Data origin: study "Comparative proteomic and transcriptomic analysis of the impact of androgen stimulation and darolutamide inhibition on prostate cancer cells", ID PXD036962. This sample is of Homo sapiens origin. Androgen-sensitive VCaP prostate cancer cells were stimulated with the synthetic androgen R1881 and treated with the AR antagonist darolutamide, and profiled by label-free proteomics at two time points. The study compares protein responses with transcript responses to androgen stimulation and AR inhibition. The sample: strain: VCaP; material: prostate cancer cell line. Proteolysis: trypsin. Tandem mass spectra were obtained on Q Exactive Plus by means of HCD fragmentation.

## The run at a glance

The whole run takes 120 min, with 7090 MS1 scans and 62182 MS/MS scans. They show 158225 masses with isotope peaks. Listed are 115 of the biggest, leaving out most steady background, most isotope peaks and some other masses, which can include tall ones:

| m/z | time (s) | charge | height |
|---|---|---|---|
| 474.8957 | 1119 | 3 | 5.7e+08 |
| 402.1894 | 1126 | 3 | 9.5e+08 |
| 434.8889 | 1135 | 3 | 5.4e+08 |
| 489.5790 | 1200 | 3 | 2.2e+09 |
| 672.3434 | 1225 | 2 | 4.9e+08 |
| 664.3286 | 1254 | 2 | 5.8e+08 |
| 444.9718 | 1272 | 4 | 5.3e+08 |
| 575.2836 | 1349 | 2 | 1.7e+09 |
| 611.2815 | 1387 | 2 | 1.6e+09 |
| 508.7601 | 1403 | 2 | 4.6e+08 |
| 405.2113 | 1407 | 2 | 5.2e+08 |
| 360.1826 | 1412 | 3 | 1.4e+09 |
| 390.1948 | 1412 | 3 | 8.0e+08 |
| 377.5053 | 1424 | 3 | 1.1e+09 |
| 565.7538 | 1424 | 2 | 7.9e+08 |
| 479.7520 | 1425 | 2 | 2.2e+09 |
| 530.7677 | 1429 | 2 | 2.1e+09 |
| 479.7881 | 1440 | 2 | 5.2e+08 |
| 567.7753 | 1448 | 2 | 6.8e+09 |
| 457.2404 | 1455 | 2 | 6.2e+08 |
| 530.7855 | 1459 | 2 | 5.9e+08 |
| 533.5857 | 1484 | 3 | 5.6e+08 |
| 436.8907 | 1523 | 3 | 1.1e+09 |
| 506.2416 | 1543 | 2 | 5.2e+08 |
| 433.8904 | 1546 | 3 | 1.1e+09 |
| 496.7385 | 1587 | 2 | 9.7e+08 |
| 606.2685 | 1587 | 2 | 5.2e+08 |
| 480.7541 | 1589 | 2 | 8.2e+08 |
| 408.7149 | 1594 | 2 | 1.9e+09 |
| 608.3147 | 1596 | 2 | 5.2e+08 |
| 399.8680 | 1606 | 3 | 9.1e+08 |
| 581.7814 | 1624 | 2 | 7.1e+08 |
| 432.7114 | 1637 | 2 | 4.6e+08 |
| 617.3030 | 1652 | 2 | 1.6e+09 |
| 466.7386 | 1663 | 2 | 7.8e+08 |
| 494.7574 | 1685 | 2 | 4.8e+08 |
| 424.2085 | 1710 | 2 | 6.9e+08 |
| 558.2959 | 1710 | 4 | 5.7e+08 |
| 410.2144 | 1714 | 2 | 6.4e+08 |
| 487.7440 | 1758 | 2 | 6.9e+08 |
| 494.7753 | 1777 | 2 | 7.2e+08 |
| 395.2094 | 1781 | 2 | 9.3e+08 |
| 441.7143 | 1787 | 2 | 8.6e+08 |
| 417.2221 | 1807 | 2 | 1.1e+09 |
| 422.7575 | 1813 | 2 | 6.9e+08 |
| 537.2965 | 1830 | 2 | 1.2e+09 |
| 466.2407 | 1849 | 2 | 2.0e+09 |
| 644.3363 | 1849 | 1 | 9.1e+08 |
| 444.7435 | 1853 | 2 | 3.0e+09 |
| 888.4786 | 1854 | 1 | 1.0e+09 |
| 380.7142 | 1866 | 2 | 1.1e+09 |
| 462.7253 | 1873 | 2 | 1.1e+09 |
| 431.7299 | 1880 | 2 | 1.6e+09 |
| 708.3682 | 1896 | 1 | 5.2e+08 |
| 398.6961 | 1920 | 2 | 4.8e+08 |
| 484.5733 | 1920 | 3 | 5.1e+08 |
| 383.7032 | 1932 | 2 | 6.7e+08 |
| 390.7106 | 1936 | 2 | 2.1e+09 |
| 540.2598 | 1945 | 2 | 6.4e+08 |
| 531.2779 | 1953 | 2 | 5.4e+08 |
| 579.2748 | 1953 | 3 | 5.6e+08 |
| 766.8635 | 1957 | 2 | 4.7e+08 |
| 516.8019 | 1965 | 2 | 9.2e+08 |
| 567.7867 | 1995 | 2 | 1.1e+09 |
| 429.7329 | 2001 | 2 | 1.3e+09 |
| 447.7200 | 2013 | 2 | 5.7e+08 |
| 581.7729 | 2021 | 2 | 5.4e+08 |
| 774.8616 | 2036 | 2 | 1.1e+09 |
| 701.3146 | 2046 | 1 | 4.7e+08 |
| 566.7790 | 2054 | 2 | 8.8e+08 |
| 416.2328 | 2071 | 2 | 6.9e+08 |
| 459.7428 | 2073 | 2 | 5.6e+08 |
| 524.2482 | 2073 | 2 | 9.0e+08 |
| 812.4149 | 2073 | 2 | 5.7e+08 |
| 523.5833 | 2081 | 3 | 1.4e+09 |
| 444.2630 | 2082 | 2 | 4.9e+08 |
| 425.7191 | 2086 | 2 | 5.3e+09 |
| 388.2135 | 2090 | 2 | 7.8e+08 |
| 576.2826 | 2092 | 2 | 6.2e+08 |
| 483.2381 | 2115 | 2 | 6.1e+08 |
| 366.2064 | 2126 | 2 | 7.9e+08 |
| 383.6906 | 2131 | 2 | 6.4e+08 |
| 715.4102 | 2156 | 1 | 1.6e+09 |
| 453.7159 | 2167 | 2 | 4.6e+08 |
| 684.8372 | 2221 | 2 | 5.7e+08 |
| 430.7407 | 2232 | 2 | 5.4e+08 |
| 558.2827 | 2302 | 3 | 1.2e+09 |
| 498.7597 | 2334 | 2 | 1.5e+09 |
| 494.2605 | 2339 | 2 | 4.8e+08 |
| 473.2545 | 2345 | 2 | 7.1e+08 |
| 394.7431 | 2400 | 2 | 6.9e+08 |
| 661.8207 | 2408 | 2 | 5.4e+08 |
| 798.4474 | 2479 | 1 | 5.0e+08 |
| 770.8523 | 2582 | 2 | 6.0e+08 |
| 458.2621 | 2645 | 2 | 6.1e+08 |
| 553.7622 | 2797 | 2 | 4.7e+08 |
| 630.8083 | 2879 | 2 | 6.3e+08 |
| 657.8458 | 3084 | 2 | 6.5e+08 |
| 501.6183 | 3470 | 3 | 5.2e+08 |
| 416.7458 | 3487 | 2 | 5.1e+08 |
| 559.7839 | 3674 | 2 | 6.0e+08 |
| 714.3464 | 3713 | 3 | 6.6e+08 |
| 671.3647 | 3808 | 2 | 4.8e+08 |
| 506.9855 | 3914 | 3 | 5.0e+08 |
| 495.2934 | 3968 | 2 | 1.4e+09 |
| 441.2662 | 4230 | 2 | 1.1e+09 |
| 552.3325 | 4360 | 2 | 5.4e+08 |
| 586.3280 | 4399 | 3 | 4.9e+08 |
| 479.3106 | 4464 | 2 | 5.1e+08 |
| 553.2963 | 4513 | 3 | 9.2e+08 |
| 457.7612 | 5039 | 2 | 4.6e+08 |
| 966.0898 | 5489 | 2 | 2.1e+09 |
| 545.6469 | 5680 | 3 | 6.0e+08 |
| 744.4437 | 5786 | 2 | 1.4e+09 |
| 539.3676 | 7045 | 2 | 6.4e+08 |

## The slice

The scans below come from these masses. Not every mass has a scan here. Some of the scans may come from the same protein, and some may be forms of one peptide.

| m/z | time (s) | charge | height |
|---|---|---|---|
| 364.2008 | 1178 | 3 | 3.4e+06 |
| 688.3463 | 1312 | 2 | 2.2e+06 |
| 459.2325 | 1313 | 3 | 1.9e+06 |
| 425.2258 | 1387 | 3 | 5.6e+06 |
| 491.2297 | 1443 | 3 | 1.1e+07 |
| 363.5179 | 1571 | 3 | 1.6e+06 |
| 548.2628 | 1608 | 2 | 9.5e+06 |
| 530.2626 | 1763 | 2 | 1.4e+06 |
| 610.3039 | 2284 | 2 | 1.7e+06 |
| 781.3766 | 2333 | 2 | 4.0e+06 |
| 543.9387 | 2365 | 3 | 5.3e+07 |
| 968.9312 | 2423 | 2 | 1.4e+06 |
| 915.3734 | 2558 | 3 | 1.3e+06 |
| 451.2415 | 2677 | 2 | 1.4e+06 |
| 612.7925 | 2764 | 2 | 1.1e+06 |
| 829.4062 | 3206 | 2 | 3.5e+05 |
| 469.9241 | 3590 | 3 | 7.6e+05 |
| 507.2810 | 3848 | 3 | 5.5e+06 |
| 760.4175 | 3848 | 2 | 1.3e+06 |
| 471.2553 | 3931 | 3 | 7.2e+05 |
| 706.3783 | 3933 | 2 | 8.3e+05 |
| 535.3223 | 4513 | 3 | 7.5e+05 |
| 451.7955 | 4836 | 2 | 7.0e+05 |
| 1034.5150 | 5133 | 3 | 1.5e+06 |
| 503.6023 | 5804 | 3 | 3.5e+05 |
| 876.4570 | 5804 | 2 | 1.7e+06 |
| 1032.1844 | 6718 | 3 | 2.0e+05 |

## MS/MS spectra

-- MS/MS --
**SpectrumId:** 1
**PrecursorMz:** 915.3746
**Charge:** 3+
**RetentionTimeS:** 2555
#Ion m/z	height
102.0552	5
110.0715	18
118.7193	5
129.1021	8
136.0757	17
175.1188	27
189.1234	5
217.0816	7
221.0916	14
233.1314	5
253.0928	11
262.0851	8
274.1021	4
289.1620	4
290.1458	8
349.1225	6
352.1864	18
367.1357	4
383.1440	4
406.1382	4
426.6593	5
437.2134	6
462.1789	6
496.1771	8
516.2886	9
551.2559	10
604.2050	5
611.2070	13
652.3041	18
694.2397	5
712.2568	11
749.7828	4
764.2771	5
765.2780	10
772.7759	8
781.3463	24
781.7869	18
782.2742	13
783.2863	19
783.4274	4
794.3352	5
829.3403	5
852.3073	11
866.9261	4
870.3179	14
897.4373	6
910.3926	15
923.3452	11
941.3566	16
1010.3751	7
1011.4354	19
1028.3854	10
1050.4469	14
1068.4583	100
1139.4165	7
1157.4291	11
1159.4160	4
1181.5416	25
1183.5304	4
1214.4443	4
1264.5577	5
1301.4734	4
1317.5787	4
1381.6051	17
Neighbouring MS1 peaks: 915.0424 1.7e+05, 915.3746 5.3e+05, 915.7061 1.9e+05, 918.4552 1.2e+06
Top candidate: HDNEDTASASEGSNM(+15.99)IGTEETNFDR as its M+1 isotope
Match probability: 98%
Explained peaks: [(175.1188, "y1+"), (290.1458, "y2+"), (437.2134, "y3+"), (551.2559, "y4+"), (652.3041, "y5+"), (781.3463, "y6+"), (910.3926, "y7+"), (1011.4354, "y8+"), (1068.4583, "y9+"), (1181.5416, "y10+"), (253.0928, "b2+"), (367.1357, "b3+"), (496.1771, "b4+"), (611.2070, "b5+"), (712.2568, "b6+"), (783.2863, "b7+"), (870.3179, "b8+"), (941.3566, "b9+"), (1028.3854, "b10+"), (1157.4291, "b11+"), (1214.4443, "b12+"), (1301.4734, "b13+"), (781.7869, "b15++"), (1050.4469, "y9-H2O+"), (349.1225, "b3-H2O+"), (694.2397, "b6-H2O+"), (765.2780, "b7-H2O+"), (383.1440, "b7-H2O++"), (852.3073, "b8-H2O+"), (426.6593, "b8-H2O++"), (923.3452, "b9-H2O+"), (462.1789, "b9-H2O++"), (1010.3751, "b10-H2O+"), (1139.4165, "b11-H2O+"), (772.7759, "b15-H2O++"), (217.0816, "int DT"), (262.0851, "int NM(+15.99)"), (274.1021, "int SEG"), (406.1382, "int GSNM(+15.99)"), (102.0552, "Imm-E"), (110.0715, "Imm-H")]

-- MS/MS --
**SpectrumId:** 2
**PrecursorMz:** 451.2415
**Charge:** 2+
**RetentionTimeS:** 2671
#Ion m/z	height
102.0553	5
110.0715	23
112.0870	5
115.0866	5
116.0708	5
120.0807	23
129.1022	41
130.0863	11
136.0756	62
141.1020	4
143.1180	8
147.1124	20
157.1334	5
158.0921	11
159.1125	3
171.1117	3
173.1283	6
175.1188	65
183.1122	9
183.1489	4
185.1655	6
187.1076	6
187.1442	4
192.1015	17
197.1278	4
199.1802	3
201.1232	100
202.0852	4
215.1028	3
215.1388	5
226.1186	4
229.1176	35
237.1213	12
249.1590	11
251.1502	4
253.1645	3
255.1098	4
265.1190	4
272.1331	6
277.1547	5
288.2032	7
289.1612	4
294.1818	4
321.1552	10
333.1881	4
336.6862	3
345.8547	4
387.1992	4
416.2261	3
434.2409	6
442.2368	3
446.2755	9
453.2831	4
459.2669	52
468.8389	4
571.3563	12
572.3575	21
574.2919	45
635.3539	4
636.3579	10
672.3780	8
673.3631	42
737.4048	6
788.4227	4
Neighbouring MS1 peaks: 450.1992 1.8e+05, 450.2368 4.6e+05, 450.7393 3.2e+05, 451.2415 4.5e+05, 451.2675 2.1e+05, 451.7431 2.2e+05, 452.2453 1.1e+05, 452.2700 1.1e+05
Top candidate: DLVDGINR
Match probability: 98%
Explained peaks: [(175.1188, "y1+"), (289.1612, "y2+"), (459.2669, "y4+"), (574.2919, "y5+"), (673.3631, "y6+"), (229.1176, "b2+"), (158.0921, "y1-NH3+"), (272.1331, "y2-NH3+"), (201.1232, "a2+"), (442.2368, "p-H2O++"), (143.1180, "int GI-CO"), (171.1117, "int GI"), (187.1076, "int VD-CO"), (215.1028, "int VD"), (112.0870, "Imm-R-NH3")]

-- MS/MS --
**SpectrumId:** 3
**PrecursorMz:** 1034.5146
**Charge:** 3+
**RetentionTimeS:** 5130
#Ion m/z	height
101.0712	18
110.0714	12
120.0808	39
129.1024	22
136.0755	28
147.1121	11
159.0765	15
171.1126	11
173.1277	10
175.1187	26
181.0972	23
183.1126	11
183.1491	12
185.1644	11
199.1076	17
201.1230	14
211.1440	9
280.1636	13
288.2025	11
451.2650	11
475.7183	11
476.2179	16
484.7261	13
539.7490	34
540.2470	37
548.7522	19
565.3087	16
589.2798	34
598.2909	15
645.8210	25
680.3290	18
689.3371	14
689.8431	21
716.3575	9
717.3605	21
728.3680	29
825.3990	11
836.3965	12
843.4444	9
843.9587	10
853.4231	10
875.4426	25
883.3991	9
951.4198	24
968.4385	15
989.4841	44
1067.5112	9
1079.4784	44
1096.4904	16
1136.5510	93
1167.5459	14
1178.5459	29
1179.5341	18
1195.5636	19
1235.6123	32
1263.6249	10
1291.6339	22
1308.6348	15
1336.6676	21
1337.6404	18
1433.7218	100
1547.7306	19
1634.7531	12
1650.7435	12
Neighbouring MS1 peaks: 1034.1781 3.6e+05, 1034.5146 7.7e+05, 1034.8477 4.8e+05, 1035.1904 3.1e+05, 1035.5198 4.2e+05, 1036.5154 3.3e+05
Top candidate: QPIRENDDQVLSASNPTVFNFYNYLR as its M+1 isotope
Match probability: 95%
Explained peaks: [(175.1187, "y1+"), (288.2025, "y2+"), (451.2650, "y3+"), (565.3087, "y4+"), (728.3680, "y5+"), (875.4426, "y6+"), (989.4841, "y7+"), (1136.5510, "y8+"), (1235.6123, "y9+"), (1336.6676, "y10+"), (1433.7218, "y11+"), (717.3605, "y11++"), (853.4231, "b7+"), (968.4385, "b8+"), (484.7261, "b8++"), (1096.4904, "b9+"), (548.7522, "b9++"), (1195.5636, "b10+"), (598.2909, "b10++"), (1308.6348, "b11+"), (836.3965, "b7-NH3+"), (951.4198, "b8-NH3+"), (475.7183, "b8-H2O++"), (476.2179, "b8-NH3++"), (1079.4784, "b9-NH3+"), (539.7490, "b9-H2O++"), (540.2470, "b9-NH3++"), (1178.5459, "b10-NH3+"), (589.2798, "b10-H2O++"), (1291.6339, "b11-NH3+"), (645.8210, "b11-H2O++"), (689.3371, "b12-H2O++"), (689.8431, "b12-NH3++"), (1650.7435, "b15-NH3+"), (825.3990, "b15-H2O++"), (101.0712, "a1+"), (159.0765, "int SA"), (171.1126, "int PT-CO"), (173.1277, "int LS-CO"), (181.0972, "int PT-H2O"), (183.1126, "int LS-H2O"), (183.1491, "int PI-CO"), (199.1076, "int PT"), (201.1230, "int LS"), (211.1440, "int PI"), (120.0808, "Imm-F"), (136.0755, "Imm-Y")]

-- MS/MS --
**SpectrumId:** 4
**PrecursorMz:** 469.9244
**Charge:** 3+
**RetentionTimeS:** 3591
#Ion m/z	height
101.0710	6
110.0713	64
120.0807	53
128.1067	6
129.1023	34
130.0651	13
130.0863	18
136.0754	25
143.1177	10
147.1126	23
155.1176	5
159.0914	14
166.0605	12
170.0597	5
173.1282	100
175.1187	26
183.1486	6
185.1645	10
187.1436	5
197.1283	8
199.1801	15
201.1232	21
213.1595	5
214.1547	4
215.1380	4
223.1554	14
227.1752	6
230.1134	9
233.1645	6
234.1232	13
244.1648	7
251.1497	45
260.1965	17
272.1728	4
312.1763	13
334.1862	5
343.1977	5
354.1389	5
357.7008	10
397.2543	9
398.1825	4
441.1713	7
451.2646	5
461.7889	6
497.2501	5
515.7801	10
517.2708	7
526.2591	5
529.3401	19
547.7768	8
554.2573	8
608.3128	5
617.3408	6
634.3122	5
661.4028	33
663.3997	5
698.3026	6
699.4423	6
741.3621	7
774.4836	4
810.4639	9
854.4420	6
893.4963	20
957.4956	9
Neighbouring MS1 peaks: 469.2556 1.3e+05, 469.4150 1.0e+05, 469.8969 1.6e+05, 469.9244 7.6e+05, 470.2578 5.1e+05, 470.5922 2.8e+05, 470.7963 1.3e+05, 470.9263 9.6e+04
Top candidate: SLLHM(+15.99)WNLHLK
Match probability: 99%
Explained peaks: [(147.1126, "y1+"), (260.1965, "y2+"), (397.2543, "y3+"), (810.4639, "y6+"), (957.4956, "y7+"), (547.7768, "y8++"), (201.1232, "b2+"), (451.2646, "b4+"), (129.1023, "y1-H2O+"), (130.0863, "y1-NH3+"), (893.4963, "y7-CH4SO+"), (515.7801, "y8-CH4SO++"), (497.2501, "b8-H2O++"), (173.1282, "a2+"), (398.1825, "int LHM(+15.99)"), (110.0713, "Imm-H"), (159.0914, "Imm-W")]

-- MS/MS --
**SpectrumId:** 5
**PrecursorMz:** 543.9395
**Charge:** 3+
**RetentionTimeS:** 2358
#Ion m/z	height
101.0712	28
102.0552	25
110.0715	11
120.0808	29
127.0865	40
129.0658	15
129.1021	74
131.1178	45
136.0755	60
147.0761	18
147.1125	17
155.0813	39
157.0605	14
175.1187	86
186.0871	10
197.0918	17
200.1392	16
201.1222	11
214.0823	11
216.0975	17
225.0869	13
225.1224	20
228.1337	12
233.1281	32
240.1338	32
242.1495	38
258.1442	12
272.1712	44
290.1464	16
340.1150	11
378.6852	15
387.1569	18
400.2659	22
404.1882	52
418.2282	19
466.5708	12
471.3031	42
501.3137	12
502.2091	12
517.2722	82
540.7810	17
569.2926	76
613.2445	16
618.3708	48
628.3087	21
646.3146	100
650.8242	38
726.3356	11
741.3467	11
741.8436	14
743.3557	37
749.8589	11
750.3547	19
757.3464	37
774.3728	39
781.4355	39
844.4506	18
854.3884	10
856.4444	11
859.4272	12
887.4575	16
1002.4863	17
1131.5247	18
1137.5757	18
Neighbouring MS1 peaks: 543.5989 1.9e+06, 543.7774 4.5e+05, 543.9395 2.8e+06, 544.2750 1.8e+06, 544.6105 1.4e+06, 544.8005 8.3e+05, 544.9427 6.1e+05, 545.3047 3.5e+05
Top candidate: LQEKEDLQELNDR
Match probability: 99%
Explained peaks: [(175.1187, "y1+"), (290.1464, "y2+"), (404.1882, "y3+"), (517.2722, "y4+"), (646.3146, "y5+"), (774.3728, "y6+"), (887.4575, "y7+"), (1002.4863, "y8+"), (1131.5247, "y9+"), (242.1495, "b2+"), (743.3557, "b6+"), (856.4444, "b7+"), (628.3087, "y5-H2O+"), (757.3464, "y6-NH3+"), (378.6852, "y6-H2O++"), (749.8589, "y12-H2O++"), (750.3547, "y12-NH3++"), (225.1224, "b2-NH3+"), (726.3356, "b6-NH3+"), (101.0712, "Imm-Q"), (102.0552, "Imm-E")]

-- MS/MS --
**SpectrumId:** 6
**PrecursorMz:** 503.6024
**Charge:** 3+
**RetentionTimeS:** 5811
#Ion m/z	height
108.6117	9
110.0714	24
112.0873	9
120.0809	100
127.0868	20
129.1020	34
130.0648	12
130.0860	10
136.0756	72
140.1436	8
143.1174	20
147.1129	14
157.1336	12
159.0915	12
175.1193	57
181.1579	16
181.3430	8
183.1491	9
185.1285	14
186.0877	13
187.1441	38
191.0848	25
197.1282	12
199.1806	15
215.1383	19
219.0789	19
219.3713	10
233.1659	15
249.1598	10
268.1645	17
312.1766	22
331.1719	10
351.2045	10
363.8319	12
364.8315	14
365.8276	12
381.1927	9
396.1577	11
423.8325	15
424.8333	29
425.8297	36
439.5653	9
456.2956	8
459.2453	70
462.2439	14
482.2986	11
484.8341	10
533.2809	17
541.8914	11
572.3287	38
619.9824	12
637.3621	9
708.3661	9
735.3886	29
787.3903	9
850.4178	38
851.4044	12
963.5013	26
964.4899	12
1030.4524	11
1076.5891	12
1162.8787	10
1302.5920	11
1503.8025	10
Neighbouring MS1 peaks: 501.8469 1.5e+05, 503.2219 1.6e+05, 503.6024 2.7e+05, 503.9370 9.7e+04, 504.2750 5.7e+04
Top candidate: M(+15.99)ALTLLDYLFHR
Match probability: 99%
Explained peaks: [(175.1193, "y1+"), (312.1766, "y2+"), (459.2453, "y3+"), (572.3287, "y4+"), (735.3886, "y5+"), (850.4178, "y6+"), (963.5013, "y7+"), (1076.5891, "y8+"), (219.0789, "b2+"), (268.1645, "b3-CH4SO+"), (482.2986, "b5-CH4SO+"), (191.0848, "a2+"), (157.1336, "int AL-CO"), (185.1285, "int AL"), (187.1441, "int LT-CO"), (197.1282, "int LT-H2O"), (215.1383, "int LT"), (110.0714, "Imm-H"), (112.0873, "Imm-R-NH3"), (120.0809, "Imm-F"), (136.0756, "Imm-Y")]

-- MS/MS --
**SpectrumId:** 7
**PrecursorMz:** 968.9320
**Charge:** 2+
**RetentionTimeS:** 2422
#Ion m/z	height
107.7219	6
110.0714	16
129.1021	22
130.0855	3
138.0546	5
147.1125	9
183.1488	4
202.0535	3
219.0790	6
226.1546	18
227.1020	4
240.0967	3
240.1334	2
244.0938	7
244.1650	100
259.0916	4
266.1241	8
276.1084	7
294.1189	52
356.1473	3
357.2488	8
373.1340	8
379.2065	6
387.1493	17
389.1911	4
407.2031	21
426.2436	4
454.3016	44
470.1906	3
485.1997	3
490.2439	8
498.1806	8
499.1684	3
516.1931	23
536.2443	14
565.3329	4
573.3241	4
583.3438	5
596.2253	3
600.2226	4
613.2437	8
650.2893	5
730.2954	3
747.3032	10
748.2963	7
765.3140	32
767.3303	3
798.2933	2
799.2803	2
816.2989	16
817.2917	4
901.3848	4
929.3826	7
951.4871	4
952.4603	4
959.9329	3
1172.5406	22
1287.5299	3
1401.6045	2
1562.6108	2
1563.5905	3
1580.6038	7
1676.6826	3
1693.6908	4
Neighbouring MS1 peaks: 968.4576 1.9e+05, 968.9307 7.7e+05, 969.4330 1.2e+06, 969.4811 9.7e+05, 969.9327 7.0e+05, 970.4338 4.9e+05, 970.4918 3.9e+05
Top candidate: (+27.99)-QHLENDPGSNEDTDIPK
Match probability: 90%
Explained peaks: [(147.1125, "y1+"), (244.1650, "y2+"), (357.2488, "y3+"), (573.3241, "y5+"), (1172.5406, "y11+"), (1401.6045, "y13+"), (294.1189, "b2+"), (407.2031, "b3+"), (536.2443, "b4+"), (650.2893, "b5+"), (765.3140, "b6+"), (1580.6038, "b14+"), (1693.6908, "b15+"), (129.1021, "y1-H2O+"), (130.0855, "y1-NH3+"), (226.1546, "y2-H2O+"), (276.1084, "b2-H2O+"), (389.1911, "b3-H2O+"), (747.3032, "b6-H2O+"), (901.3848, "b8-H2O+"), (1563.5905, "b14-NH3+"), (266.1241, "a2+"), (379.2065, "a3+"), (244.0938, "int EN"), (485.1997, "int PGSNE"), (600.2226, "int PGSNED"), (110.0714, "Imm-H")]

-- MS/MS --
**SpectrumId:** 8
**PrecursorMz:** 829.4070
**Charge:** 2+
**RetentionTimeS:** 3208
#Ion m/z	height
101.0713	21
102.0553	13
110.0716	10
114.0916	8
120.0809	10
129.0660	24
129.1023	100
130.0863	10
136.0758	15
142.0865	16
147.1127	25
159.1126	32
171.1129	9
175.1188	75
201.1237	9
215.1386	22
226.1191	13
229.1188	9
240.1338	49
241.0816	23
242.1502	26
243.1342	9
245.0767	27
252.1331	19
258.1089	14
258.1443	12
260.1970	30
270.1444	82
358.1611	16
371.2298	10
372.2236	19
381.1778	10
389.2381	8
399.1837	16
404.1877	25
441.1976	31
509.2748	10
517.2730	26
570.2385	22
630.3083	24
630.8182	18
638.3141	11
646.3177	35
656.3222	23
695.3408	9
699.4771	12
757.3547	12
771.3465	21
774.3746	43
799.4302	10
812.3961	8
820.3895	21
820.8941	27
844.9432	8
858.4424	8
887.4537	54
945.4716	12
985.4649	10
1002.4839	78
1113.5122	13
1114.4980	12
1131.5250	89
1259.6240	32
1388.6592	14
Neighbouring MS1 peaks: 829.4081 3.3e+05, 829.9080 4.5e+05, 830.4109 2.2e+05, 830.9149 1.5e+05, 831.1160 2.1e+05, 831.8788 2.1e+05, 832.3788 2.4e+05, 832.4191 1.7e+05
Compared with scan 5, the neutral mass is about 28.00 Da heavier. Recurring here: scan 5's y1+, y3+, y4+, y5+, y6+, y7+, y8+ and y9+. Shifted by that mass: that scan's b2+ to 270.1444, b6+ to 771.3465.
Top candidate: (+27.99)-LQEKEDLQELNDR
Match probability: 90%
Explained peaks: [(175.1188, "y1+"), (404.1877, "y3+"), (517.2730, "y4+"), (646.3177, "y5+"), (774.3746, "y6+"), (887.4537, "y7+"), (1002.4839, "y8+"), (1131.5250, "y9+"), (1259.6240, "y10+"), (630.3083, "y10++"), (1388.6592, "y11+"), (142.0865, "b1+"), (270.1444, "b2+"), (399.1837, "b3+"), (656.3222, "b5+"), (771.3465, "b6+"), (757.3547, "y6-NH3+"), (985.4649, "y8-NH3+"), (1113.5122, "y9-H2O+"), (1114.4980, "y9-NH3+"), (252.1331, "b2-H2O+"), (381.1778, "b3-H2O+"), (509.2748, "b4-H2O+"), (638.3141, "b5-H2O+"), (114.0916, "a1+"), (242.1502, "a2+"), (820.3895, "p-H2O++"), (820.8941, "p-NH3++"), (201.1237, "int DL-CO"), (215.1386, "int EL-CO"), (229.1188, "int DL"), (240.1338, "int EK-H2O"), (243.1342, "int EL"), (245.0767, "int ED"), (258.1089, "int QE"), (258.1443, "int EK"), (358.1611, "int EDL"), (101.0713, "Imm-Q"), (102.0553, "Imm-E")]

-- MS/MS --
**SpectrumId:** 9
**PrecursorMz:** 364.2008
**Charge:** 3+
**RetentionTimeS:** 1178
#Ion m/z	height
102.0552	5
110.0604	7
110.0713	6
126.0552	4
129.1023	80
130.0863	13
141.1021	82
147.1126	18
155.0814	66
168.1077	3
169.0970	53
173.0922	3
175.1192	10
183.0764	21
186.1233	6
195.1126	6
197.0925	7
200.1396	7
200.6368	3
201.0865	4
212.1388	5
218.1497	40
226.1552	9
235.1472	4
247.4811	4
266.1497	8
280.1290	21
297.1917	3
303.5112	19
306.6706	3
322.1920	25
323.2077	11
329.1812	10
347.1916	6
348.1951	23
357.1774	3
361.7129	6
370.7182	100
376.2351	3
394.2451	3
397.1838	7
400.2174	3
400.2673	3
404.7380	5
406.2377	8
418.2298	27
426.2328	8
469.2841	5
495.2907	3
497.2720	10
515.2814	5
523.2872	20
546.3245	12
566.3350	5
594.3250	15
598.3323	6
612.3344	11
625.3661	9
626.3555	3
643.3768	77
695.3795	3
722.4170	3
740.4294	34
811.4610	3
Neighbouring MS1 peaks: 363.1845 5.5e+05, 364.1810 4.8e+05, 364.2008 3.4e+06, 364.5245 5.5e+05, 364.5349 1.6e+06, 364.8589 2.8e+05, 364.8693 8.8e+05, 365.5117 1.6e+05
Top candidate: PAAPAAPAPAEK
Match probability: 85%
Lower-ranked matches: PAAPAAPAPEAK - 10%
The order of two neighbouring residues is in doubt.
Explained peaks (first sequence): [(147.1126, "y1+"), (347.1916, "y3+"), (515.2814, "y5+"), (612.3344, "y6+"), (306.6706, "y6++"), (426.2328, "y9++"), (497.2720, "y11++"), (169.0970, "b2+"), (129.1023, "y1-H2O+"), (130.0863, "y1-NH3+"), (329.1812, "y3-H2O+"), (594.3250, "y6-H2O+"), (141.1021, "a2+"), (212.1388, "a3+"), (266.1497, "int PAP"), (102.0552, "Imm-E")]

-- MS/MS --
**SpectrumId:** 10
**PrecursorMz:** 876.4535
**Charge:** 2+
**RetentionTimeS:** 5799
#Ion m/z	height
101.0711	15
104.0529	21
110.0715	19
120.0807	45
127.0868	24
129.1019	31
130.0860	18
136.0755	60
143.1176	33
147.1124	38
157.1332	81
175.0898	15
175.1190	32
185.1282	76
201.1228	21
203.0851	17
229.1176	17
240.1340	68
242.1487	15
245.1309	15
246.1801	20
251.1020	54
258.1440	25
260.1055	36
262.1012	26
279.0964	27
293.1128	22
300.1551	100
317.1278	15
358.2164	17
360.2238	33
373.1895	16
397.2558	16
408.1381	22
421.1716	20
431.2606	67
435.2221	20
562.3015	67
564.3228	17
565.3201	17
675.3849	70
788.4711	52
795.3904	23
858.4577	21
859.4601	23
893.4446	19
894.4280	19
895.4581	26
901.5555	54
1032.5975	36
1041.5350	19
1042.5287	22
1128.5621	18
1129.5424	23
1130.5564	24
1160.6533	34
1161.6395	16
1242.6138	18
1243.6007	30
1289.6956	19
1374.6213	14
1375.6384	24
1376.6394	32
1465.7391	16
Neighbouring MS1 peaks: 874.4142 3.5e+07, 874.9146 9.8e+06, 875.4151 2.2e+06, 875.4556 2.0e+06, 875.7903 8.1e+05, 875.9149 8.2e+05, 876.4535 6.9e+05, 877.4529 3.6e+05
Top candidate: ALDYEQMLLLMANVK
Match probability: 90%
Explained peaks: [(147.1124, "y1+"), (246.1801, "y2+"), (360.2238, "y3+"), (431.2606, "y4+"), (562.3015, "y5+"), (675.3849, "y6+"), (788.4711, "y7+"), (901.5555, "y8+"), (1032.5975, "y9+"), (1160.6533, "y10+"), (1289.6956, "y11+"), (185.1282, "b2+"), (300.1551, "b3+"), (129.1019, "y1-H2O+"), (130.0860, "y1-NH3+"), (157.1332, "a2+"), (175.0898, "int MA-CO"), (201.1228, "int LD-CO"), (203.0851, "int MA"), (229.1176, "int LD"), (245.1309, "int ML"), (251.1020, "int DY-CO"), (260.1055, "int QM"), (279.0964, "int DY"), (293.1128, "int YE"), (317.1278, "int MAN"), (358.2164, "int MLL"), (373.1895, "int QML"), (408.1381, "int DYE"), (421.1716, "int YEQ"), (101.0711, "Imm-Q"), (104.0529, "Imm-M"), (136.0755, "Imm-Y")]

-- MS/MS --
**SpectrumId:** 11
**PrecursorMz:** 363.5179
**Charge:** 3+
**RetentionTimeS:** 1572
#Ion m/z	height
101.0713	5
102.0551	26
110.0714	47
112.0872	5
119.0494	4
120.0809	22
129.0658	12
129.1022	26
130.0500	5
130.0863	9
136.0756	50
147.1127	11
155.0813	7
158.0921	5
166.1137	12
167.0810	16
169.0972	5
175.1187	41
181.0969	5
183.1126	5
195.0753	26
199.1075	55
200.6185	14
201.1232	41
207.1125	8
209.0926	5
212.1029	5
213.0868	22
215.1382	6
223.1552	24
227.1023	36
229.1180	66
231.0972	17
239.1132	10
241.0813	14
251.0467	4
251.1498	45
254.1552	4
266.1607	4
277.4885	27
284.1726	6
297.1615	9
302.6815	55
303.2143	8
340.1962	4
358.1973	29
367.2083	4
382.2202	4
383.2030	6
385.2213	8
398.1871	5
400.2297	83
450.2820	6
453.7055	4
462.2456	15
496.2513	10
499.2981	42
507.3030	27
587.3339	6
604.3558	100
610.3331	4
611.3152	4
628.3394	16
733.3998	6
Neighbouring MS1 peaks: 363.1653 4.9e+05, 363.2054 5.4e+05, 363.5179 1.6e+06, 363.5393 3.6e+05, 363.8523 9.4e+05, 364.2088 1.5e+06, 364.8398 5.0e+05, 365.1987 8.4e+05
Top candidate: EEPEPGFKR
Match probability: 99%
Explained peaks: [(175.1187, "y1+"), (303.2143, "y2+"), (450.2820, "y3+"), (507.3030, "y4+"), (254.1552, "y4++"), (604.3558, "y5+"), (302.6815, "y5++"), (733.3998, "y6+"), (277.4885, "y7+++"), (158.0921, "y1-NH3+"), (587.3339, "y5-NH3+"), (358.1973, "y6-H2O++"), (241.0813, "b2-H2O+"), (102.0551, "a1+"), (231.0972, "a2+"), (112.0872, "Imm-R-NH3"), (120.0809, "Imm-F")]

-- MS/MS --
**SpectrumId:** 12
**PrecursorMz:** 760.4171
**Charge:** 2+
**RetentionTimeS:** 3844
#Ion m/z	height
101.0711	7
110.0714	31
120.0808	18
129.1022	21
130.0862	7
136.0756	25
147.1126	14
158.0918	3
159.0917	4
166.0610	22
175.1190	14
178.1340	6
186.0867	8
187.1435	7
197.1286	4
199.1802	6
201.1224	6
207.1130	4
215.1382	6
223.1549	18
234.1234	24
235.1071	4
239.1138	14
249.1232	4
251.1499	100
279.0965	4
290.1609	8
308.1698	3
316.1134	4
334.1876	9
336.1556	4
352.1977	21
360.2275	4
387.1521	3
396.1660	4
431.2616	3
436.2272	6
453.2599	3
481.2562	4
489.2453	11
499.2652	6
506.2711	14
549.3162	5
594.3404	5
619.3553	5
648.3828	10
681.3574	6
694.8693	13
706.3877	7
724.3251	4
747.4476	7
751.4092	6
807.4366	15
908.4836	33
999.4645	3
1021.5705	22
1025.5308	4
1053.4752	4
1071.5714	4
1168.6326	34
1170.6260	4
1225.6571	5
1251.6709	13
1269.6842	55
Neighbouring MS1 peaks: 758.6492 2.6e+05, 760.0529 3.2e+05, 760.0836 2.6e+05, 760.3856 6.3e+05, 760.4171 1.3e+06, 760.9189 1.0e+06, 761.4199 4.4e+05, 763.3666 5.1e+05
Top candidate: LHTFLTTSLPAYR
Match probability: 99%
Explained peaks: [(175.1190, "y1+"), (506.2711, "y4+"), (619.3553, "y5+"), (706.3877, "y6+"), (807.4366, "y7+"), (908.4836, "y8+"), (1021.5705, "y9+"), (1168.6326, "y10+"), (1269.6842, "y11+"), (251.1499, "b2+"), (352.1977, "b3+"), (499.2652, "b4+"), (158.0918, "y1-NH3+"), (489.2453, "y4-NH3+"), (1251.6709, "y11-H2O+"), (694.8693, "y12-H2O++"), (334.1876, "b3-H2O+"), (481.2562, "b4-H2O+"), (594.3404, "b5-H2O+"), (223.1549, "a2+"), (751.4092, "p-H2O++"), (187.1435, "int LT-CO"), (197.1286, "int LT-H2O"), (201.1224, "int SL"), (207.1130, "int AY-CO"), (215.1382, "int LT"), (235.1071, "int AY"), (239.1138, "int HT"), (249.1232, "int TF"), (110.0714, "Imm-H"), (120.0808, "Imm-F"), (136.0756, "Imm-Y")]

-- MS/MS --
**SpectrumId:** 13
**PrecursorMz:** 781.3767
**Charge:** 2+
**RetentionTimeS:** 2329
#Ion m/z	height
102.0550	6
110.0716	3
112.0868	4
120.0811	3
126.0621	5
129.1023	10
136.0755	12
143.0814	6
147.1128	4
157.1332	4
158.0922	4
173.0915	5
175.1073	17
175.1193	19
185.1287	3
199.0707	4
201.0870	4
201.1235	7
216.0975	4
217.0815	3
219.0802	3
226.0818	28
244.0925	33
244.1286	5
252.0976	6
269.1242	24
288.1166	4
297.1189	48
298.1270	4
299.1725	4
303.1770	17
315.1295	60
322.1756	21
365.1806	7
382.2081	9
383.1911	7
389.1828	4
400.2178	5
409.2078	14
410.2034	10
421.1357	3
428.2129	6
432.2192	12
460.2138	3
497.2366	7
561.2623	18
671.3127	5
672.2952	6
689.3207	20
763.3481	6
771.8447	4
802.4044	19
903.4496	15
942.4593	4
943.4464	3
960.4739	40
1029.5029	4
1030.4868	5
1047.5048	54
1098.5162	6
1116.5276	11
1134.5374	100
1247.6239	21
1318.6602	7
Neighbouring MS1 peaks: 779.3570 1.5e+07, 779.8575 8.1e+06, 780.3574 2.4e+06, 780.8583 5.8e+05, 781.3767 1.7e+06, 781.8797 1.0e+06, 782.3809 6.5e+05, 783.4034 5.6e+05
Top candidate: ENALSSGTLQEEQR
Match probability: 99%
Explained peaks: [(175.1193, "y1+"), (303.1770, "y2+"), (432.2192, "y3+"), (561.2623, "y4+"), (689.3207, "y5+"), (802.4044, "y6+"), (903.4496, "y7+"), (960.4739, "y8+"), (1047.5048, "y9+"), (1134.5374, "y10+"), (1247.6239, "y11+"), (1318.6602, "y12+"), (244.0925, "b2+"), (315.1295, "b3+"), (428.2129, "b4+"), (158.0922, "y1-NH3+"), (671.3127, "y5-H2O+"), (672.2952, "y5-NH3+"), (942.4593, "y8-H2O+"), (943.4464, "y8-NH3+"), (1029.5029, "y9-H2O+"), (1030.4868, "y9-NH3+"), (1116.5276, "y10-H2O+"), (226.0818, "b2-H2O+"), (297.1189, "b3-H2O+"), (410.2034, "b4-H2O+"), (497.2366, "b5-H2O+"), (102.0550, "a1+"), (216.0975, "a2+"), (400.2178, "a4+"), (157.1332, "int AL-CO"), (185.1287, "int AL"), (201.1235, "int LS"), (299.1725, "int NAL"), (112.0868, "Imm-R-NH3")]

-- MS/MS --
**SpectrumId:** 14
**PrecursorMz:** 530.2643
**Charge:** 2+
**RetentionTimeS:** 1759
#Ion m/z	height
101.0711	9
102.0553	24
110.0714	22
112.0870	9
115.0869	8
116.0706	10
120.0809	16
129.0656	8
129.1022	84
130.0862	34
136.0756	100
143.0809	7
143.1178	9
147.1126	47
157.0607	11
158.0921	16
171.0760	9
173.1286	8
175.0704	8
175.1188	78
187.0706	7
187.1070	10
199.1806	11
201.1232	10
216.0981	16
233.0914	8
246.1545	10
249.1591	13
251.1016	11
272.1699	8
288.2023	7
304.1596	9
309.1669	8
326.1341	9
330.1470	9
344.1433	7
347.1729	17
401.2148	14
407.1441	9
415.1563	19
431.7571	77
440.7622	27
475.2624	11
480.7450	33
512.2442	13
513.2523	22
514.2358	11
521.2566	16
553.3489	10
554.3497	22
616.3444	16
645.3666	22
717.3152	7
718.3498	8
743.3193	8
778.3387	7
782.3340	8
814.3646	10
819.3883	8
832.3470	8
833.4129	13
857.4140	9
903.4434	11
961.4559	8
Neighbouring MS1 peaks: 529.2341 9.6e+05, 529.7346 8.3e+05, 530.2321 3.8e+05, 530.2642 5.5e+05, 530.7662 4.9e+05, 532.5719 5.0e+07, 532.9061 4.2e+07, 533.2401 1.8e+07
Top candidate: (+27.99)-RDDGLSAAAR
Match probability: 70%
Explained peaks: [(175.1188, "y1+"), (246.1545, "y2+"), (475.2624, "y5+"), (645.3666, "y7+"), (415.1563, "b3+"), (743.3193, "b7+"), (814.3646, "b8+"), (158.0921, "y1-NH3+"), (857.4140, "y9-H2O+"), (521.2566, "p-H2O++"), (112.0870, "Imm-R-NH3")]

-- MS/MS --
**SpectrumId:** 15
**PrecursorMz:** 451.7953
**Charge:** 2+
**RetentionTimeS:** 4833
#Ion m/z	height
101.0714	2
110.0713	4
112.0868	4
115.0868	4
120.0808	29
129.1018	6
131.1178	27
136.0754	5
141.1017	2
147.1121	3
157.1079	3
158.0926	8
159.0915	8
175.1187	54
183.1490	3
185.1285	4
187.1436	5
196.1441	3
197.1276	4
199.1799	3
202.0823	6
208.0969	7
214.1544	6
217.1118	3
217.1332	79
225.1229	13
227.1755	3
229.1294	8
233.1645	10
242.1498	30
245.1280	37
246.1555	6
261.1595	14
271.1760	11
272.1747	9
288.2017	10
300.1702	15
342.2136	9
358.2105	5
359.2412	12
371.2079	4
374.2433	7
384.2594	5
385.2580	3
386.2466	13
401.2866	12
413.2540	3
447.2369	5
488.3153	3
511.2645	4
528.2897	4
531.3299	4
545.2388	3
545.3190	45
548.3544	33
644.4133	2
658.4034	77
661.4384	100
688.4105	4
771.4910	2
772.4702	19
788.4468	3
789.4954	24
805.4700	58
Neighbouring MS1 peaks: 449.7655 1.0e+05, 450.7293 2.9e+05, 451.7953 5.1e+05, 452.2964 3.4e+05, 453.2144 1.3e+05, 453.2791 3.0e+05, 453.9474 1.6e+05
Top candidate: IQLFLLR
Match probability: 99%
Explained peaks: [(175.1187, "y1+"), (288.2017, "y2+"), (401.2866, "y3+"), (548.3544, "y4+"), (661.4384, "y5+"), (789.4954, "y6+"), (242.1498, "b2+"), (157.1079, "y1-H2O+"), (158.0926, "y1-NH3+"), (271.1760, "y2-NH3+"), (384.2594, "y3-NH3+"), (531.3299, "y4-NH3+"), (644.4133, "y5-NH3+"), (772.4702, "y6-NH3+"), (225.1229, "b2-NH3+"), (214.1544, "a2+"), (374.2433, "int LFL"), (101.0714, "Imm-Q"), (112.0868, "Imm-R-NH3"), (120.0808, "Imm-F")]

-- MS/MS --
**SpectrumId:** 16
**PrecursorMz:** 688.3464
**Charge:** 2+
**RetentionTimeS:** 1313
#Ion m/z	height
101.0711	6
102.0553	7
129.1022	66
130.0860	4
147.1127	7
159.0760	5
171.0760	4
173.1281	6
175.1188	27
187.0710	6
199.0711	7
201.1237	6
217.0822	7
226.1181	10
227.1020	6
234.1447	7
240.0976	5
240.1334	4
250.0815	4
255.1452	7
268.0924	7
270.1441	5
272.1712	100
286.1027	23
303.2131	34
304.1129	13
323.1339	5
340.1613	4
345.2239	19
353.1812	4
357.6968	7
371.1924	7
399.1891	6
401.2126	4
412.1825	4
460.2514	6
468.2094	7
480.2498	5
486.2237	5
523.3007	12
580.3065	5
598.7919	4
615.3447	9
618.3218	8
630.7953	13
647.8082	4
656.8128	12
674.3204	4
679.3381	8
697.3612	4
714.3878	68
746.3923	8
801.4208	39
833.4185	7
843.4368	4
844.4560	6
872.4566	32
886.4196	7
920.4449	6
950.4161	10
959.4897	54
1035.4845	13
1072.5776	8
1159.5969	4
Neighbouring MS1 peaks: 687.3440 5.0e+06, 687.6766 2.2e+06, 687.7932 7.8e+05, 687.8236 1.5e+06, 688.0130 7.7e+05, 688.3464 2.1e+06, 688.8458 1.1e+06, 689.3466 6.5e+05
Top candidate: ESSLSASPAQDKR
Match probability: 99%
Explained peaks: [(175.1188, "y1+"), (303.2131, "y2+"), (714.3878, "y6+"), (357.6968, "y6++"), (801.4208, "y7+"), (401.2126, "y7++"), (872.4566, "y8+"), (959.4897, "y9+"), (480.2498, "y9++"), (1072.5776, "y10+"), (1159.5969, "y11+"), (580.3065, "y11++"), (217.0822, "b2+"), (304.1129, "b3+"), (697.3612, "y6-NH3+"), (199.0711, "b2-H2O+"), (286.1027, "b3-H2O+"), (399.1891, "b4-H2O+"), (486.2237, "b5-H2O+"), (102.0553, "a1+"), (679.3381, "p-H2O++"), (159.0760, "int SA"), (173.1281, "int SL-CO"), (201.1237, "int SL"), (412.1825, "int PAQD"), (101.0711, "Imm-Q")]

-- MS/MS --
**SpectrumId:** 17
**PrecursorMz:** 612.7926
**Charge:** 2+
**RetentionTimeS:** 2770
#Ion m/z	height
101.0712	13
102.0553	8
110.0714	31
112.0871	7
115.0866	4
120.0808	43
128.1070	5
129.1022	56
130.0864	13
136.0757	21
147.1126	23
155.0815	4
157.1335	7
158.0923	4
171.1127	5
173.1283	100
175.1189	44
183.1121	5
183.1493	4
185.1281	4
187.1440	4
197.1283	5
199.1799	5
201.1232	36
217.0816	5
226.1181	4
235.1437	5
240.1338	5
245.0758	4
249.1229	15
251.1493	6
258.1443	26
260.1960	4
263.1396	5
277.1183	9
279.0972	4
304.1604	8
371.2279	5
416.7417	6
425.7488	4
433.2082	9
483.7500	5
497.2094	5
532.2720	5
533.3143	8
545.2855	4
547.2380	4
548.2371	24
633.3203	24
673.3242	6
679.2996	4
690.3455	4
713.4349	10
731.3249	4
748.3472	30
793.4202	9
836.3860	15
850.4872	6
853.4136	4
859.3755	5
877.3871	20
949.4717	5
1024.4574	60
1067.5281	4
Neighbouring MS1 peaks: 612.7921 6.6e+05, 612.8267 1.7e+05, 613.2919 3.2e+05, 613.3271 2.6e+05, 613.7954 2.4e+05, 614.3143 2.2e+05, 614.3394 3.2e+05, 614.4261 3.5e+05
Top candidate: TVFEDTVEER
Match probability: 99%
Explained peaks: [(175.1189, "y1+"), (304.1604, "y2+"), (433.2082, "y3+"), (532.2720, "y4+"), (633.3203, "y5+"), (748.3472, "y6+"), (877.3871, "y7+"), (1024.4574, "y8+"), (201.1232, "b2+"), (158.0923, "y1-NH3+"), (731.3249, "y6-NH3+"), (859.3755, "y7-H2O+"), (183.1121, "b2-H2O+"), (173.1283, "a2+"), (217.0816, "int DT"), (245.0758, "int ED"), (249.1229, "int FE-CO"), (277.1183, "int FE"), (102.0553, "Imm-E"), (112.0871, "Imm-R-NH3"), (120.0808, "Imm-F")]

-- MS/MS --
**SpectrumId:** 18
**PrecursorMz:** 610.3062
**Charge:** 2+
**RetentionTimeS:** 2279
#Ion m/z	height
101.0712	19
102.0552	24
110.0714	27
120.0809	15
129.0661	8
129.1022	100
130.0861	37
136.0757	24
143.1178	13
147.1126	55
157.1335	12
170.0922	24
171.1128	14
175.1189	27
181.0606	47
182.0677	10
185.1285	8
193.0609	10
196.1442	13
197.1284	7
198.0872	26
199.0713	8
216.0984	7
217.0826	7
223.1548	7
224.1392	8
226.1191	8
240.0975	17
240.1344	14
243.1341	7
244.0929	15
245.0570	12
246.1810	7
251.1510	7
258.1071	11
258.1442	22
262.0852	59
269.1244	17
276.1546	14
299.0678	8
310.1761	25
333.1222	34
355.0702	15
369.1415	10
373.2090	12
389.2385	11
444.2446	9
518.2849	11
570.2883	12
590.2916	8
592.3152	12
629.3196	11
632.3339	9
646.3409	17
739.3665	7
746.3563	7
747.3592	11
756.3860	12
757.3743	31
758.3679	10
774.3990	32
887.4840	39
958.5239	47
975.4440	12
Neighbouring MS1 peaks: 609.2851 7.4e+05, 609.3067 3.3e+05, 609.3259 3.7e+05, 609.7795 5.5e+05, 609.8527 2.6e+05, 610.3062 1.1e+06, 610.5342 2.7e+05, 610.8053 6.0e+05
Top candidate: NM(+15.99)AIQQELEK
Match probability: 99%
Explained peaks: [(147.1126, "y1+"), (276.1546, "y2+"), (389.2385, "y3+"), (518.2849, "y4+"), (646.3409, "y5+"), (774.3990, "y6+"), (887.4840, "y7+"), (444.2446, "y7++"), (958.5239, "y8+"), (262.0852, "b2+"), (333.1222, "b3+"), (129.1022, "y1-H2O+"), (130.0861, "y1-NH3+"), (258.1442, "y2-H2O+"), (629.3196, "y5-NH3+"), (756.3860, "y6-H2O+"), (757.3743, "y6-NH3+"), (198.0872, "b2-CH4SO+"), (245.0570, "b2-NH3+"), (269.1244, "b3-CH4SO+"), (101.0712, "Imm-Q"), (102.0552, "Imm-E")]

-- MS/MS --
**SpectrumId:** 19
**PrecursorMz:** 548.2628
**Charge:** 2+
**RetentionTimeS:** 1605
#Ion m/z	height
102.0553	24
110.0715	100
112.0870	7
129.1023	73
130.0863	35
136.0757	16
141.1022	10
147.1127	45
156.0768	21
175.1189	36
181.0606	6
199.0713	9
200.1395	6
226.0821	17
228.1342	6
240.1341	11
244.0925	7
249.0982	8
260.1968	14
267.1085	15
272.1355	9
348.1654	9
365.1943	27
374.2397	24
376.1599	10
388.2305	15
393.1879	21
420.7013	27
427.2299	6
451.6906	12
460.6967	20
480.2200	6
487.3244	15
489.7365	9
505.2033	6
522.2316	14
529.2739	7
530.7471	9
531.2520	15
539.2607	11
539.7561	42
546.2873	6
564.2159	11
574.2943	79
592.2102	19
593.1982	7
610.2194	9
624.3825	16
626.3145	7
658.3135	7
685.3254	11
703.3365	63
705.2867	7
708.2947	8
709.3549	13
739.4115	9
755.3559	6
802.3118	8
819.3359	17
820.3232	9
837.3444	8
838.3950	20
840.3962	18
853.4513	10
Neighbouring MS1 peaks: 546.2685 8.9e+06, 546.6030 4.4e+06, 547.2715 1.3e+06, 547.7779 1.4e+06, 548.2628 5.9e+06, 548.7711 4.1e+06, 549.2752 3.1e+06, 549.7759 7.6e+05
Top candidate: (+27.99)-INHEGEVNR
Match probability: 85%
Explained peaks: [(175.1189, "y1+"), (388.2305, "y3+"), (574.2943, "y5+"), (703.3365, "y6+"), (840.3962, "y7+"), (420.7013, "y7++"), (393.1879, "b3+"), (522.2316, "b4+"), (708.2947, "b6+"), (272.1355, "y2-NH3+"), (685.3254, "y6-H2O+"), (376.1599, "b3-NH3+"), (505.2033, "b4-NH3+"), (228.1342, "a2+"), (365.1943, "a3+"), (539.2607, "p-H2O++"), (249.0982, "int HE-H2O"), (267.1085, "int HE"), (102.0553, "Imm-E"), (110.0715, "Imm-H"), (112.0870, "Imm-R-NH3")]

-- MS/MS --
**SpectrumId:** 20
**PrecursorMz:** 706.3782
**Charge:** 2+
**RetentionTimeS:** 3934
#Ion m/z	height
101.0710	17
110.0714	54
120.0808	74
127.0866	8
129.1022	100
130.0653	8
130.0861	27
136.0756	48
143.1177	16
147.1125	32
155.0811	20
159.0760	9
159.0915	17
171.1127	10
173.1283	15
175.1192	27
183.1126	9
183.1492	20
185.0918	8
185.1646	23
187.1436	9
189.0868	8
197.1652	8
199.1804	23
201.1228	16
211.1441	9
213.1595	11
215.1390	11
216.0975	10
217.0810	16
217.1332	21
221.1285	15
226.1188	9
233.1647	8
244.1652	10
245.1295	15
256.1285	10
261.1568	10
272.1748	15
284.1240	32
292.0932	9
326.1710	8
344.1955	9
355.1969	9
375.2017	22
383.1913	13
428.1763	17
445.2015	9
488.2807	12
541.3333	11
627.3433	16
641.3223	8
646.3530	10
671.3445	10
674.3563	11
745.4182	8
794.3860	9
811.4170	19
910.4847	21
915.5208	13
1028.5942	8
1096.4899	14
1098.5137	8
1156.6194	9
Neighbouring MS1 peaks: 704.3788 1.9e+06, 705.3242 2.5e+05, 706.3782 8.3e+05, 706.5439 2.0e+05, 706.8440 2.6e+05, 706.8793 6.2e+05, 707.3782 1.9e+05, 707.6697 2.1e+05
Top candidate: TGPFVVHWLNNK
Match probability: 99%
Explained peaks: [(147.1125, "y1+"), (261.1568, "y2+"), (375.2017, "y3+"), (488.2807, "y4+"), (674.3563, "y5+"), (811.4170, "y6+"), (910.4847, "y7+"), (1156.6194, "y9+"), (627.3433, "y10++"), (159.0760, "b2+"), (256.1285, "b3+"), (129.1022, "y1-H2O+"), (130.0861, "y1-NH3+"), (794.3860, "y6-NH3+"), (344.1955, "int PFV"), (110.0714, "Imm-H"), (120.0808, "Imm-F"), (159.0915, "Imm-W")]

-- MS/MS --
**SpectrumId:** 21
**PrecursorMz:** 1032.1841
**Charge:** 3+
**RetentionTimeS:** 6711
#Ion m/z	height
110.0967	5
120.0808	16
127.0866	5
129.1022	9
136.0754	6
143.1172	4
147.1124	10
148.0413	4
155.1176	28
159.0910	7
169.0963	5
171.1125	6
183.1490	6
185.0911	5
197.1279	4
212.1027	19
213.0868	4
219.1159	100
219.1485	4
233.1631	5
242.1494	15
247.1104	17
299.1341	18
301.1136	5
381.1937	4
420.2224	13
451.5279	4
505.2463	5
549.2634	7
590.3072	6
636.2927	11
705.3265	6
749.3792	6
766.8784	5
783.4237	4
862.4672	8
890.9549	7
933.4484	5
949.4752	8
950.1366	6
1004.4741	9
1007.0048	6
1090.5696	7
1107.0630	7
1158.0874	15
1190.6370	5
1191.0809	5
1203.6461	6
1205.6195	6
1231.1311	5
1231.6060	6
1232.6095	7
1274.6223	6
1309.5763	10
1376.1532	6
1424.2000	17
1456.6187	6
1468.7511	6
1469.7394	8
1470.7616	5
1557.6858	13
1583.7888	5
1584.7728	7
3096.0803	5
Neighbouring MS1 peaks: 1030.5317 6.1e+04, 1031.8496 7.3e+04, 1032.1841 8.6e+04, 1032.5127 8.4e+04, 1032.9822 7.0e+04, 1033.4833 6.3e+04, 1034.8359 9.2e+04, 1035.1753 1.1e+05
Top candidate: M(+15.99)VPNSSFTSLSSAAIDHQIEVLLSEWSK as its M+2 isotope
Match probability: 65%
Lower-ranked matches: M(+15.99)VPN(+0.98)SSFTSLSSAAIDHQIEVLLSEWSK as its M+1 isotope - 30%
The extra dalton could be deamidation or an isotope peak.
Explained peaks (first sequence): [(147.1124, "y1+"), (420.2224, "y3+"), (549.2634, "y4+"), (636.2927, "y5+"), (749.3792, "y6+"), (862.4672, "y7+"), (1090.5696, "y9+"), (1203.6461, "y10+"), (1468.7511, "y12+"), (1583.7888, "y13+"), (1007.0048, "y18++"), (1107.0630, "y20++"), (1231.1311, "y22++"), (1274.6223, "y23++"), (949.4752, "y26+++"), (247.1104, "b2+"), (129.1022, "y1-H2O+"), (219.1159, "a2+"), (197.1279, "int VP"), (212.1027, "int PN"), (242.1494, "int QI"), (299.1341, "int PNS"), (120.0808, "Imm-F"), (159.0910, "Imm-W")]

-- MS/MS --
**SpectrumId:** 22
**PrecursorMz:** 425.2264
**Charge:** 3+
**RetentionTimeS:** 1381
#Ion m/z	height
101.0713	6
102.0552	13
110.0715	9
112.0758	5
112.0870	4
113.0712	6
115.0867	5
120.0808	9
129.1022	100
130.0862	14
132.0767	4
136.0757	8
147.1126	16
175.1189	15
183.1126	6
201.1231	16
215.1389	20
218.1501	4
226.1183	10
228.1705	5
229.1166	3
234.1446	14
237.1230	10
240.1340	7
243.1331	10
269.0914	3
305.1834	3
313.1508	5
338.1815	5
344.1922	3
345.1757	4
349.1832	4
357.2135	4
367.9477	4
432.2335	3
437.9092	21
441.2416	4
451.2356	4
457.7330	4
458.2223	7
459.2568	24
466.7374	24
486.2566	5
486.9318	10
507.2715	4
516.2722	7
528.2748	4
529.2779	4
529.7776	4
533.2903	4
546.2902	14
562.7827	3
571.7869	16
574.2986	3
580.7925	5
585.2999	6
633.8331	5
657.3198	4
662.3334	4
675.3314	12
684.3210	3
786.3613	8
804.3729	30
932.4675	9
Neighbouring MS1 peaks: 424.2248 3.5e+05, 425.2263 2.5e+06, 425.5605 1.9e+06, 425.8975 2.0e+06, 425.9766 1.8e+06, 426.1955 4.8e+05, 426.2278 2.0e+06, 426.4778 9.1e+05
Top candidate: IEVKEESPQSK
Match probability: 99%
Explained peaks: [(147.1126, "y1+"), (234.1446, "y2+"), (459.2568, "y4+"), (546.2902, "y5+"), (675.3314, "y6+"), (804.3729, "y7+"), (932.4675, "y8+"), (466.7374, "y8++"), (516.2722, "y9++"), (580.7925, "y10++"), (243.1331, "b2+"), (129.1022, "y1-H2O+"), (130.0862, "y1-NH3+"), (344.1922, "y3-H2O+"), (345.1757, "y3-NH3+"), (441.2416, "y4-H2O+"), (528.2748, "y5-H2O+"), (657.3198, "y6-H2O+"), (786.3613, "y7-H2O+"), (457.7330, "y8-H2O++"), (458.2223, "y8-NH3++"), (507.2715, "y9-H2O++"), (571.7869, "y10-H2O++"), (215.1389, "a2+"), (201.1231, "int EV-CO"), (226.1183, "int PQ"), (228.1705, "int VK"), (229.1166, "int EV"), (313.1508, "int SPQ"), (357.2135, "int EVK"), (486.2566, "int EVKE"), (101.0713, "Imm-Q"), (102.0552, "Imm-E")]

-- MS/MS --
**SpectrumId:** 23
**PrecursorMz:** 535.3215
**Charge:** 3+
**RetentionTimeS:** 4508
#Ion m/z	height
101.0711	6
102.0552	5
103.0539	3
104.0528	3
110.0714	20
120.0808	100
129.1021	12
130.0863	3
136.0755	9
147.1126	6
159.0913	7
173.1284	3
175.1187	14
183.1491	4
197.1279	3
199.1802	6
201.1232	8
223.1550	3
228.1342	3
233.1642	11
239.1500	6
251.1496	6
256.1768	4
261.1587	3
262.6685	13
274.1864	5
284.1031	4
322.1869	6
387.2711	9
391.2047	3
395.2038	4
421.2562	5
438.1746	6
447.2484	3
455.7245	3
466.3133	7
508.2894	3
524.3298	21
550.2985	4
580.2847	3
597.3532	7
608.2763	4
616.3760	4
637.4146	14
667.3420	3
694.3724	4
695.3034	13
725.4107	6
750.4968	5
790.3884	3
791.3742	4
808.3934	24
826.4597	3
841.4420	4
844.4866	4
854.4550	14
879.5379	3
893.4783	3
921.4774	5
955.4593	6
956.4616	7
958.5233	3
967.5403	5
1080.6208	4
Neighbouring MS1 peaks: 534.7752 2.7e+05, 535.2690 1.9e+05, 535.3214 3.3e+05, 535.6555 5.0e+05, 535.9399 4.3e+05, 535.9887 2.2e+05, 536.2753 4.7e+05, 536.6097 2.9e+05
Top candidate: VRPIMQELLHIVR
Match probability: 99%
Explained peaks: [(175.1187, "y1+"), (274.1864, "y2+"), (387.2711, "y3+"), (524.3298, "y4+"), (262.6685, "y4++"), (637.4146, "y5+"), (750.4968, "y6+"), (879.5379, "y7+"), (256.1768, "b2+"), (466.3133, "b4+"), (597.3532, "b5+"), (725.4107, "b6+"), (854.4550, "b7+"), (967.5403, "b8+"), (1080.6208, "b9+"), (239.1500, "b2-NH3+"), (120.0808, "b2-NH3++"), (826.4597, "a7+"), (223.1550, "int LH-CO"), (251.1496, "int LH"), (101.0711, "Imm-Q"), (102.0552, "Imm-E"), (104.0528, "Imm-M"), (110.0714, "Imm-H")]

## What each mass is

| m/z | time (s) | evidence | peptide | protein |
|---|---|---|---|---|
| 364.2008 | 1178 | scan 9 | PAAPAAPAPAEK | H1-4 |
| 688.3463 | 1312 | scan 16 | ESSLSASPAQDKR | NEDD9 |
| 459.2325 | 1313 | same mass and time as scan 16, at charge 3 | ESSLSASPAQDKR | NEDD9 |
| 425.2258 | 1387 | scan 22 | IEVKEESPQSK | EPB41 |
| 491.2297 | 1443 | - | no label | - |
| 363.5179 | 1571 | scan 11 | EEPEPGFKR | QARS1 |
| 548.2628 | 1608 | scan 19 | (+27.99)-INHEGEVNR | RBBP4 (or a close relative) |
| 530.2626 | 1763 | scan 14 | (+27.99)-RDDGLSAAAR (uncertain) | SERF2, if the peptide is right |
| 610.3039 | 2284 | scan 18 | NM(+15.99)AIQQELEK | STAMBP |
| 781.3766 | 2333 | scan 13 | ENALSSGTLQEEQR | AKAP13 |
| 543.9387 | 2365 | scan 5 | LQEKEDLQELNDR | LMNA |
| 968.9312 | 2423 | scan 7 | (+27.99)-QHLENDPGSNEDTDIPK | TXNL1 |
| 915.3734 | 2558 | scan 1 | HDNEDTASASEGSNM(+15.99)IGTEETNFDR as its M+1 isotope | VPS50 |
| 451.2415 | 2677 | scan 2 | DLVDGINR | NEDD9 |
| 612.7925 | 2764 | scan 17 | TVFEDTVEER | a variant or close relative of RBBP4 |
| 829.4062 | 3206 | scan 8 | (+27.99)-LQEKEDLQELNDR | LMNA |
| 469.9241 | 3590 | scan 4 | SLLHM(+15.99)WNLHLK | DMXL1 |
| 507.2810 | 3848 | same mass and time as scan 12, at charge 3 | LHTFLTTSLPAYR | DMXL1 |
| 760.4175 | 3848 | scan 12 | LHTFLTTSLPAYR | DMXL1 |
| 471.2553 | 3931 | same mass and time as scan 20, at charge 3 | TGPFVVHWLNNK | DMXL1 |
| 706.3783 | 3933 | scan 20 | TGPFVVHWLNNK | DMXL1 |
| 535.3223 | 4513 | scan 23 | VRPIMQELLHIVR | IPO8 |
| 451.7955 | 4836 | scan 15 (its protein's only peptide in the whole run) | IQLFLLR | FAAH2 (rests on one peptide) |
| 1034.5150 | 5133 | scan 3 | QPIRENDDQVLSASNPTVFNFYNYLR as its M+1 isotope | DMXL1 |
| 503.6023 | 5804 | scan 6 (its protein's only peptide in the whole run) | M(+15.99)ALTLLDYLFHR | BANP (rests on one peptide) |
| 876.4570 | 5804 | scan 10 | ALDYEQMLLLMANVK | VPS50 |
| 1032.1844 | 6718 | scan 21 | M(+15.99)VPNSSFTSLSSAAIDHQIEVLLSEWSK as its M+2 isotope (uncertain) | DMXL1 |

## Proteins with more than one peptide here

- Scans 1 and 10: 2 peptides of Syndetin (VPS50, Q96JG6). These scans cover residues 349-373 and 788-802 of its 964 residues.
- Scans 2 and 16: 2 peptides of Enhancer of filamentation 1 (NEDD9, Q14511). These scans cover residues 360-367 and 389-401 of its 834 residues.
- Scans 3, 4, 12, 20 and 21: 5 peptides of DmX-like protein 1 (DMXL1, Q9Y485). These scans cover residues 387-398, 461-488, 880-890, 1549-1561 and 1793-1818 of its 3027 residues.
- Scans 17 and 19: 2 peptides of Histone-binding protein RBBP4 (RBBP4, Q09028) or of its close relatives.